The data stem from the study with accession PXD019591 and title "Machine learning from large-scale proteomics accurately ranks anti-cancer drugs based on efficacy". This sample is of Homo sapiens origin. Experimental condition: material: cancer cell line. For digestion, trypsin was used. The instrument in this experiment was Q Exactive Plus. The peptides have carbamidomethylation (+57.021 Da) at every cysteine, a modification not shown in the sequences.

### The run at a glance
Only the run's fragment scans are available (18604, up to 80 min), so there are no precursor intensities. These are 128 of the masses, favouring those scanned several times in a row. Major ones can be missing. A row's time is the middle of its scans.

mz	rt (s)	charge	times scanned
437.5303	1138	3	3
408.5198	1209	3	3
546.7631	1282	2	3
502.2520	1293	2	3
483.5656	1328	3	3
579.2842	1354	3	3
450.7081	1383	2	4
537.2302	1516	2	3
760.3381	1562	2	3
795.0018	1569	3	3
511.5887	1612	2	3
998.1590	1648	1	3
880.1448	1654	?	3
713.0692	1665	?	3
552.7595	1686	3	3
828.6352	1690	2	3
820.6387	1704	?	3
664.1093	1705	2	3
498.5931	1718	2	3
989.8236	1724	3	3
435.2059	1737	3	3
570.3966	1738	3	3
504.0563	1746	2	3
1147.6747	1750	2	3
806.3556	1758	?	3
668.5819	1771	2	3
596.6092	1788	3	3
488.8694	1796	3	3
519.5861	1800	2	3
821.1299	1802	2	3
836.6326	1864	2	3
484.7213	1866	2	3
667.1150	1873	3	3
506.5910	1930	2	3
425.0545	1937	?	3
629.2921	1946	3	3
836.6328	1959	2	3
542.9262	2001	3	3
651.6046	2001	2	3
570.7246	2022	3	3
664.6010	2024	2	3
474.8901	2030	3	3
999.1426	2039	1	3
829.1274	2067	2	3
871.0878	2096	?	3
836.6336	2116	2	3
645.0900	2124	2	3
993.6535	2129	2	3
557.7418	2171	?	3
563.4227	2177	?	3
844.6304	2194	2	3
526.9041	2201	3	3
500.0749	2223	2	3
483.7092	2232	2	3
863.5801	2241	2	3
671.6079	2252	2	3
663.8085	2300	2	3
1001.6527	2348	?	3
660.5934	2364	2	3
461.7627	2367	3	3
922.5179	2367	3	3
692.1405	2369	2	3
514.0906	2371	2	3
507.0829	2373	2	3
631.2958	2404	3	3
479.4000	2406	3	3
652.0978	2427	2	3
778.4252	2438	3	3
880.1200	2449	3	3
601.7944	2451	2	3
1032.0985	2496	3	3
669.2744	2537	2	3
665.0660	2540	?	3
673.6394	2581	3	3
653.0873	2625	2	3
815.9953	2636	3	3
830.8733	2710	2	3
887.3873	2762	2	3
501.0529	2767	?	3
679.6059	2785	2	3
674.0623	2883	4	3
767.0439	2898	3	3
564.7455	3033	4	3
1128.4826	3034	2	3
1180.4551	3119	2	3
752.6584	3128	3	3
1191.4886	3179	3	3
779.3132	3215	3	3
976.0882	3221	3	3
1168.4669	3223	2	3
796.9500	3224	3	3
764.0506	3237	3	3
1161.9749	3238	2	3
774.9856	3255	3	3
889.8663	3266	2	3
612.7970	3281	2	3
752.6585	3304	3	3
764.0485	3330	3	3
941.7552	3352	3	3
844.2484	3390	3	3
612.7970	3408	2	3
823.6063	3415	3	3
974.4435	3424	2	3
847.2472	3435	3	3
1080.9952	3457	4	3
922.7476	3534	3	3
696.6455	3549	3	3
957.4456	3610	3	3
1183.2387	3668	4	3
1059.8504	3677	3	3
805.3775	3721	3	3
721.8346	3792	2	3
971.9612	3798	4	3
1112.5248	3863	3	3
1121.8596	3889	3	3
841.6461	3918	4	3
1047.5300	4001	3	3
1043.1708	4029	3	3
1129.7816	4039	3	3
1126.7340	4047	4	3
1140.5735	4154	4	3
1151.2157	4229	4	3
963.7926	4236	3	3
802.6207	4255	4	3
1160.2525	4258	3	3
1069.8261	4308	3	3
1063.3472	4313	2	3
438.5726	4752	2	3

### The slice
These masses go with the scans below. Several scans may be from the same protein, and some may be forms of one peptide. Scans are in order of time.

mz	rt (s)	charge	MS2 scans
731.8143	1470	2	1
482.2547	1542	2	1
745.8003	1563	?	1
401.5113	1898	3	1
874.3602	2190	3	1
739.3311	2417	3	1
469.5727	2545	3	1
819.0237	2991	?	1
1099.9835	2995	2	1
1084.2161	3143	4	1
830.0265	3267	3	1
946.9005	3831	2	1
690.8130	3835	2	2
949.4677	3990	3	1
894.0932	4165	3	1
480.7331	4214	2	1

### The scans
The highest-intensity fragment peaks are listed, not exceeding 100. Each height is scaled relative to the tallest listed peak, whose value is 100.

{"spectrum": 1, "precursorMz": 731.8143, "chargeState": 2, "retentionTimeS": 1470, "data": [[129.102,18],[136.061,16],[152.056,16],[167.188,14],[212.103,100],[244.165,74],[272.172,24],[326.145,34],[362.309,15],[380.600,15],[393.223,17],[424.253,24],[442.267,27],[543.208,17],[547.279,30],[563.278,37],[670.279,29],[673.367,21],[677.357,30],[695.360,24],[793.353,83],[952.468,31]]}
Identified fragments: 129.102 [y1-H2O]; 212.103 [b2]; 244.165 [y2]; 326.145 [b3]; 424.253 [y4-H2O]; 442.267 [y4]; 670.279 [b7]; 793.353 [y7]; 952.468 [y10-H3PO4]
Candidates, best first:
1. PNNSGEAPSS(+79.97)PTPK (prob. 75%)
2. PNNSGEAPS(+79.97)SPTPK (prob. 5%)
3. PNNSGEAPSSPT(+79.97)PK (prob. 5%)
From: DNA ligase 3 (LIG3, P49916)

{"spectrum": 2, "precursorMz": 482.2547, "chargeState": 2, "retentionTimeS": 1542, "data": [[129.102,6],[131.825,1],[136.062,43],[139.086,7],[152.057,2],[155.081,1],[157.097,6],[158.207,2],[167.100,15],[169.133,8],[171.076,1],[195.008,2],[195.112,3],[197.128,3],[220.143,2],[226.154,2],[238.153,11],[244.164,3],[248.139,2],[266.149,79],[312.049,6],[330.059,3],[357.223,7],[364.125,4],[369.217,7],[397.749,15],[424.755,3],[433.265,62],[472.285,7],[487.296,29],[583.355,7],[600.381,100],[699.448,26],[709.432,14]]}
Identified fragments: 169.133 [internal PV-CO]; 197.128 [internal PV]; 266.149 [b3-H3PO4]; 364.125 [b3]; 433.265 [p-H3PO4²⁺]; 472.285 [y4]; 583.355 [y5-NH3]; 600.381 [y5]; 699.448 [y6]
Candidates, best first:
1. S(+79.97)PVKTVPR (prob. 85%)
From: Protein TASOR 2 (TASOR2, Q5VWN6)

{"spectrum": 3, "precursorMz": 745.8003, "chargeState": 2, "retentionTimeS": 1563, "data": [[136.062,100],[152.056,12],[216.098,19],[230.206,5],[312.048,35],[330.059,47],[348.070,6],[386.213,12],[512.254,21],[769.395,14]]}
Identified fragments: 216.098 [b2]; 386.213 [y3]; 512.254 [y5-H3PO4]; 769.395 [y8-H3PO4]
Candidates, best first:
1. TNSM(+15.99)SSSGLGS(+79.97)PNR (prob. 85%)
From: CCR4-NOT transcription complex subunit 2 (CNOT2, Q9NZN8)

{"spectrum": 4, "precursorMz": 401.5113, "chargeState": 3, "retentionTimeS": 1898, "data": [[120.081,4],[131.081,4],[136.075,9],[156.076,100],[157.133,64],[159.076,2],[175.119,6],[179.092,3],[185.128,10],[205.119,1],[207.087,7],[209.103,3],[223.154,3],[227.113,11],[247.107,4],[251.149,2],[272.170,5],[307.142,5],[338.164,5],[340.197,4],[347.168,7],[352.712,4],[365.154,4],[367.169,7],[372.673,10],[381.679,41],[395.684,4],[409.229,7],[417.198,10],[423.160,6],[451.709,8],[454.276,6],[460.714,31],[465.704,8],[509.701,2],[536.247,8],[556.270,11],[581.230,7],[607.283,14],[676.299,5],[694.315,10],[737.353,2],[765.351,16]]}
Identified fragments: 131.081 [internal SA-CO]; 156.076 [y1]; 157.133 [a2]; 159.076 [internal SA]; 185.128 [b2]; 209.103 [y2-H2O]; 227.113 [y2]; 338.164 [y6-H2O²⁺]; 340.197 [y3]; 347.168 [y6²⁺]; 381.679 [y7-H3PO4²⁺]; 417.198 [y8-H3PO4²⁺]; 423.160 [b8-H2O²⁺]; 460.714 [y9-H3PO4²⁺]; 509.701 [y9²⁺]; 556.270 [y5]; 765.351 [b8-H3PO4]
Candidates, best first:
1. ALSAS(+79.97)HTDLAH (prob. 90%)
From: Isoform J of Kinesin light chain 1 (KLC1, Q07866-4) (or a close relative)

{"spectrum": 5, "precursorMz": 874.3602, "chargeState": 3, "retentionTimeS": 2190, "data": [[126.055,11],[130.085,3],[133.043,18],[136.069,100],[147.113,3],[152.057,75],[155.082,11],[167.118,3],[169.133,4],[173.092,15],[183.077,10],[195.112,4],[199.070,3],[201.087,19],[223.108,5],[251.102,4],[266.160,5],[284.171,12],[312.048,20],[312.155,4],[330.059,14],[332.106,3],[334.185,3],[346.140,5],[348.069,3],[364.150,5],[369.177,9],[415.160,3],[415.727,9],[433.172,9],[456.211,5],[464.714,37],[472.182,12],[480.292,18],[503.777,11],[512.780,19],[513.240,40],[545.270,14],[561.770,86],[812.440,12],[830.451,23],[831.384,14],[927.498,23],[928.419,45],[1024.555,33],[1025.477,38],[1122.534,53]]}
Identified fragments: 130.085 [y1-NH3]; 133.043 [immonium C(cam)]; 147.113 [y1]; 155.082 [internal GP]; 167.118 [internal PP-CO]; 173.092 [a2]; 183.077 [b2-H2O]; 195.112 [internal PP]; 201.087 [b2]; 223.108 [internal YS-CO]; 251.102 [internal YS]; 266.160 [y2-H2O]; 284.171 [y2]; 312.155 [internal PVD]; 332.106 [internal DSE]; 334.185 [internal PVH]; 346.140 [b3-H2O]; 364.150 [b3]; 369.177 [internal GPVD]; 415.727 [y8-H3PO4²⁺]; 433.172 [b4-H2O]; 456.211 [y8-NH3²⁺]; 464.714 [y8²⁺]; 480.292 [y4]; 512.780 [y10-H3PO4²⁺]; 513.240 [y9²⁺]; 561.770 [y10²⁺]; 830.451 [y8-H3PO4]; 831.384 [y7]; 927.498 [y9-H3PO4]; 928.419 [y8]; 1024.555 [y10-H3PO4]; 1025.477 [y9]; 1122.534 [y10]
Candidates, best first:
1. EAYSGCSGPVDSECPPPPSS(+79.97)PVHK (prob. 75%)
2. EAYSGCSGPVDSECPPPPS(+79.97)SPVHK (prob. 15%)
From: Actin filament-associated protein 1 (AFAP1, Q8N556)

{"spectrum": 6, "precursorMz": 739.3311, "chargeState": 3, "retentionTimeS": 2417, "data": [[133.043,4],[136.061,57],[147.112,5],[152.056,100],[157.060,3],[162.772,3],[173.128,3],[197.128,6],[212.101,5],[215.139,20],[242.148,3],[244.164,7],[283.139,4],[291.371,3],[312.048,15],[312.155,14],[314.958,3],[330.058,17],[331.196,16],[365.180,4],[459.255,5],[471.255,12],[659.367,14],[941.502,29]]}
Identified fragments: 133.043 [immonium C(cam)]; 147.112 [y1]; 242.148 [b2]; 244.164 [y2]; 283.139 [internal PNA]; 312.155 [b3-NH3]; 331.196 [y3]; 459.255 [y4]; 471.255 [y9²⁺]; 659.367 [y6]; 941.502 [y9]
Candidates, best first:
1. QISSSSTGCLSS(+79.97)PNATVQSPK (prob. 35%)
2. QISSSSTGCLS(+79.97)SPNATVQSPK (prob. 10%)
3. QISSSS(+79.97)TGCLSSPNATVQSPK (prob. 10%)
4. QISSS(+79.97)STGCLSSPNATVQSPK (prob. 10%)
From: Influenza virus NS1A-binding protein (IVNS1ABP, Q9Y6Y0), if the peptide is right

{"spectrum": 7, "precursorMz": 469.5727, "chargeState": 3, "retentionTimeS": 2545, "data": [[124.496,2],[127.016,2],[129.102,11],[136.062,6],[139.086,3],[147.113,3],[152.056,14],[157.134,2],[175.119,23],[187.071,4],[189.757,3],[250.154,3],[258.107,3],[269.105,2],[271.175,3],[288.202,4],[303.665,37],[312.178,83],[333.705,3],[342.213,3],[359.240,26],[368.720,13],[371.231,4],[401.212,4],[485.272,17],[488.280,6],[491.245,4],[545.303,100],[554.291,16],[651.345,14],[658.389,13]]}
Identified fragments: 175.119 [y1]; 187.071 [internal GE]; 258.107 [internal GEA]; 271.175 [y2-NH3]; 288.202 [y2]; 342.213 [y3-NH3]; 359.240 [y3]; 371.231 [b3]; 485.272 [b4]; 488.280 [y4]; 545.303 [y5]; 554.291 [b5-H3PO4]; 651.345 [b6-H3PO4]; 658.389 [y6]
Candidates, best first:
1. KLENS(+79.97)PLGEALR (prob. 99%)
From: OCIA domain-containing protein 1 (OCIAD1, Q9NX40)

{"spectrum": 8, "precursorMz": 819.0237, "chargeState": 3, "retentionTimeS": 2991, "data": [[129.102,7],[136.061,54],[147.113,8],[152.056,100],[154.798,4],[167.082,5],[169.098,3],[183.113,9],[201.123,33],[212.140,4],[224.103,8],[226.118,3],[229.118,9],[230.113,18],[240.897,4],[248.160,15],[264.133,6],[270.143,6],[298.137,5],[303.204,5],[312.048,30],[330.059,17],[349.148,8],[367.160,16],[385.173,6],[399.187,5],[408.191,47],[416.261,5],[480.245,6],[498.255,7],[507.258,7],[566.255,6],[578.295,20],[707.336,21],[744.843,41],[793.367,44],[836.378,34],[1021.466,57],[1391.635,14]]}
Identified fragments: 129.102 [b2²⁺]; 147.113 [y1]; 248.160 [y2]; 793.367 [y6]
Candidates, best first:
1. KKDGSETAHAMMTCNLT(+79.97)HNTK (prob. 25%)
2. KKDGSETAHAMMT(+79.97)CNLTHNTK (prob. 20%)
3. KKDGS(+79.97)ETAHAMMTCNLTHNTK (prob. 5%)
From: 3'-5' RNA helicase YTHDC2 (YTHDC2, Q9H6S0), if the peptide is right

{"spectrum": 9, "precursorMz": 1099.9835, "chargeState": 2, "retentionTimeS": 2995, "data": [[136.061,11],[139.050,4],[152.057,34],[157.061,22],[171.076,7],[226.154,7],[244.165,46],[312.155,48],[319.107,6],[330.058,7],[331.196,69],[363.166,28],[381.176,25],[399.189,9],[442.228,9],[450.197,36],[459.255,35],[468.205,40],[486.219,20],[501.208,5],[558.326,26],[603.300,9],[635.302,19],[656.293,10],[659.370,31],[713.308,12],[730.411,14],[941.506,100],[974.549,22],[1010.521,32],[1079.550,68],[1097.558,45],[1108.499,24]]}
Identified fragments: 226.154 [y2-H2O]; 244.165 [y2]; 312.155 [b3]; 319.107 [internal TGC]; 331.196 [y3]; 381.176 [b4-H2O]; 399.189 [b4]; 442.228 [y4-NH3]; 459.255 [y4]; 468.205 [b5-H2O]; 486.219 [b5]; 558.326 [y5]; 656.293 [b7-H2O]; 659.370 [y6]; 713.308 [b8-H2O]; 730.411 [y7]; 941.506 [y9]; 1010.521 [y10-H3PO4]; 1097.558 [y11-H3PO4]; 1108.499 [y10]
Candidates, best first:
1. (-17.03)-QISSSSTGCLSS(+79.97)PNATVQSPK (prob. 99%)
From: Influenza virus NS1A-binding protein (IVNS1ABP, Q9Y6Y0)

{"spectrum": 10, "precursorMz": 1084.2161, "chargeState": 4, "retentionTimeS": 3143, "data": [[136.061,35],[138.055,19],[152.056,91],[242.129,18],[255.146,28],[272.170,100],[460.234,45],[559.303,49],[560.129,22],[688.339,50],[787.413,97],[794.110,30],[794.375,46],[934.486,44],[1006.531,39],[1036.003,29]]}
Identified fragments: none made
Candidates, best first: unknown

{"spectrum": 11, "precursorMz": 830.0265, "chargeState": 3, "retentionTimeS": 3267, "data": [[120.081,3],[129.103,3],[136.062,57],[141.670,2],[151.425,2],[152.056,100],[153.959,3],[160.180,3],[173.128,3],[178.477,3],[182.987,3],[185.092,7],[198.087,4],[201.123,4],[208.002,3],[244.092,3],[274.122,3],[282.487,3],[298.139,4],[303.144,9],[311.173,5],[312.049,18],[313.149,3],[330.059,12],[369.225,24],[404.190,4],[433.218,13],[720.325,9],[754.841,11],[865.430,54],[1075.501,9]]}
Identified fragments: 120.081 [immonium F]; 173.128 [a2]; 201.123 [b2]; 298.139 [b3-H2O]; 303.144 [y2]; 313.149 [internal PSQ]; 404.190 [y3]; 433.218 [y7²⁺]; 720.325 [y12²⁺]; 754.841 [y13-H3PO4²⁺]; 865.430 [y7]
Candidates, best first:
1. LSDPPTSPSS(+79.97)PSQMMPHVQTHF (prob. 70%)
2. LSDPPTS(+79.97)PSSPSQMMPHVQTHF (prob. 10%)
From: Myotubularin (MTM1, Q13496), if the peptide is right

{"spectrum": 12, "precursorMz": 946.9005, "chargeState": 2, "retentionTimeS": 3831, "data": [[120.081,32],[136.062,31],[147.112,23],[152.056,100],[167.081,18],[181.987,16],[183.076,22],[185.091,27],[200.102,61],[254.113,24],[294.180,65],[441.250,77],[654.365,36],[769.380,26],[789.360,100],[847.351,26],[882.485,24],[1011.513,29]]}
Identified fragments: 120.081 [immonium F]; 147.112 [y1]; 167.081 [internal PS-H2O]; 183.076 [b2-NH3]; 185.091 [internal PS]; 200.102 [b2]; 294.180 [y2]; 441.250 [y3]; 654.365 [y5]; 769.380 [y6]; 847.351 [y14²⁺]; 1011.513 [y8]
Candidates, best first:
1. AQPSSS(+79.97)EDELDNVFFK (prob. 45%)
2. AQPSS(+79.97)SEDELDNVFFK (prob. 30%)
3. AQPS(+79.97)SSEDELDNVFFK (prob. 20%)
From: Rho GTPase-activating protein 21 (ARHGAP21, Q5T5U3)

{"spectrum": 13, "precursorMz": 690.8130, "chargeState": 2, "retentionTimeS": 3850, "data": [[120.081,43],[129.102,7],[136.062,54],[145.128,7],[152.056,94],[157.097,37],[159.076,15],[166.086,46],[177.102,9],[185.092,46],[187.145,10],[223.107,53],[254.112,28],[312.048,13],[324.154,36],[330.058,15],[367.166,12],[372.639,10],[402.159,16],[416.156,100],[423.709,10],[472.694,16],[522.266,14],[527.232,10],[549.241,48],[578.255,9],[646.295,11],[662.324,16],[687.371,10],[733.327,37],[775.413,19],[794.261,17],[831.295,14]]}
Identified fragments: 120.081 [immonium F]; 157.097 [a2]; 159.076 [internal TG]; 166.086 [y1]; 185.092 [b2]; 223.107 [y2]; 254.112 [b3-H3PO4]; 324.154 [y3]; 367.166 [b8-H3PO4²⁺]; 416.156 [b8²⁺]; 423.709 [b9-H3PO4²⁺]; 472.694 [b9²⁺]; 687.371 [y6]; 733.327 [b8-H3PO4]; 831.295 [b8]
Candidates, best first:
1. SPS(+79.97)AGDVHILTGF (prob. 75%)
2. S(+79.97)PSAGDVHILTGF (prob. 25%)
From: Phosphatidylinositide phosphatase SAC2 (INPP5F, Q9Y2H2)

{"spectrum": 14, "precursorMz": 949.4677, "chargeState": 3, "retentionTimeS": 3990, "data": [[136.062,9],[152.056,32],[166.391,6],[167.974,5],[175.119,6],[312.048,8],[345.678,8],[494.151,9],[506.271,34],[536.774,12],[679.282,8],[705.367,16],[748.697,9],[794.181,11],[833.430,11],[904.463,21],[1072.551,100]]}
Identified fragments: 175.119 [y1]; 506.271 [y4]; 536.774 [y10²⁺]; 705.367 [y6]; 833.430 [y7]; 904.463 [y8]; 1072.551 [y10]
Candidates, best first:
1. SPGSIFQPQLADVS(+79.97)PGLPAAQAQPSFR (prob. 30%)
2. S(+79.97)PGSIFQPQLADVSPGLPAAQAQPSFR (prob. 25%)
3. SPGS(+79.97)IFQPQLADVSPGLPAAQAQPSFR (prob. 5%)
From: Cullin-7 (CUL7, Q14999), if the peptide is right

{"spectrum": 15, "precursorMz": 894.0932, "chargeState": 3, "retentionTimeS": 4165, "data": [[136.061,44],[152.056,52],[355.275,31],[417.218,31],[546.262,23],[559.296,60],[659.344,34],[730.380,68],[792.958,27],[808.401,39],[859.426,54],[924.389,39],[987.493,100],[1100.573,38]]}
Identified fragments: 417.218 [y4]; 546.262 [y5]; 659.344 [y6]; 730.380 [y7]; 859.426 [y8]; 924.389 [b9]; 987.493 [y9]; 1100.573 [y10]
Candidates, best first:
1. PSS(+79.97)LLGAAM(+15.99)PASTSAAALQEALENAGR (prob. 45%)
2. PS(+79.97)SLLGAAM(+15.99)PASTSAAALQEALENAGR (prob. 45%)
From: Nuclear pore complex protein Nup155 (NUP155, O75694)

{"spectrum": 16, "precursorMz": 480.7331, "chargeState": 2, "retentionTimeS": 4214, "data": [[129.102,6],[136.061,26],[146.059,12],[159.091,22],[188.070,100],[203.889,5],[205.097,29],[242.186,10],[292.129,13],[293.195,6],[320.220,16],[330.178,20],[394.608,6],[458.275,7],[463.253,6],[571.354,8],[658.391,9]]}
Identified fragments: 159.091 [immonium W]; 205.097 [y1]; 242.186 [b2]; 292.129 [y2]; 458.275 [b4-H3PO4]; 571.354 [b5-H3PO4]; 658.391 [b6-H3PO4]
Candidates, best first:
1. KLS(+79.97)FLSW (prob. 99%)
From: Rhophilin-2 (RHPN2, Q8IUC4) (or a close relative)

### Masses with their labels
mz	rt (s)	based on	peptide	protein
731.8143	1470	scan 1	PNNSGEAPSS(+79.97)PTPK (site uncertain)	LIG3
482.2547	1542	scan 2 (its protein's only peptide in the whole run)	S(+79.97)PVKTVPR	TASOR2 (rests on one peptide)
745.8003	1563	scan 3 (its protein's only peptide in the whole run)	TNSM(+15.99)SSSGLGS(+79.97)PNR	CNOT2 (rests on one peptide)
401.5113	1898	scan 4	ALSAS(+79.97)HTDLAH	KLC1 (or a close relative)
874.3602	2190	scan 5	EAYSGCSGPVDSECPPPPSS(+79.97)PVHK (site uncertain)	AFAP1
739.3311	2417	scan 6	QISSSSTGCLSS(+79.97)PNATVQSPK (only a guess)	IVNS1ABP, if the peptide is right
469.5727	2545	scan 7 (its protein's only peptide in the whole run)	KLENS(+79.97)PLGEALR	OCIAD1 (rests on one peptide)
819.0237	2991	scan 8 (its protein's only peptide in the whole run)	KKDGSETAHAMMTCNLT(+79.97)HNTK (only a guess)	YTHDC2, if the peptide is right (rests on one peptide)
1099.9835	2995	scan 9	(-17.03)-QISSSSTGCLSS(+79.97)PNATVQSPK	IVNS1ABP
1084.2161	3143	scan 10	not assigned	-
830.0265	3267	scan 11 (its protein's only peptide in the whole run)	LSDPPTSPSS(+79.97)PSQMMPHVQTHF (uncertain)	MTM1, if the peptide is right (rests on one peptide)
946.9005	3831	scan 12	AQPSSS(+79.97)EDELDNVFFK (site uncertain)	ARHGAP21
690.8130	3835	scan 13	SPS(+79.97)AGDVHILTGF (site uncertain)	INPP5F
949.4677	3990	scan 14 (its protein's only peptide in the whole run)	SPGSIFQPQLADVS(+79.97)PGLPAAQAQPSFR (only a guess)	CUL7, if the peptide is right (rests on one peptide)
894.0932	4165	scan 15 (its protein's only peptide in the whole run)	PSS(+79.97)LLGAAM(+15.99)PASTSAAALQEALENAGR (site uncertain)	NUP155 (rests on one peptide)
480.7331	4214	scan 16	KLS(+79.97)FLSW	RHPN2 (or a close relative)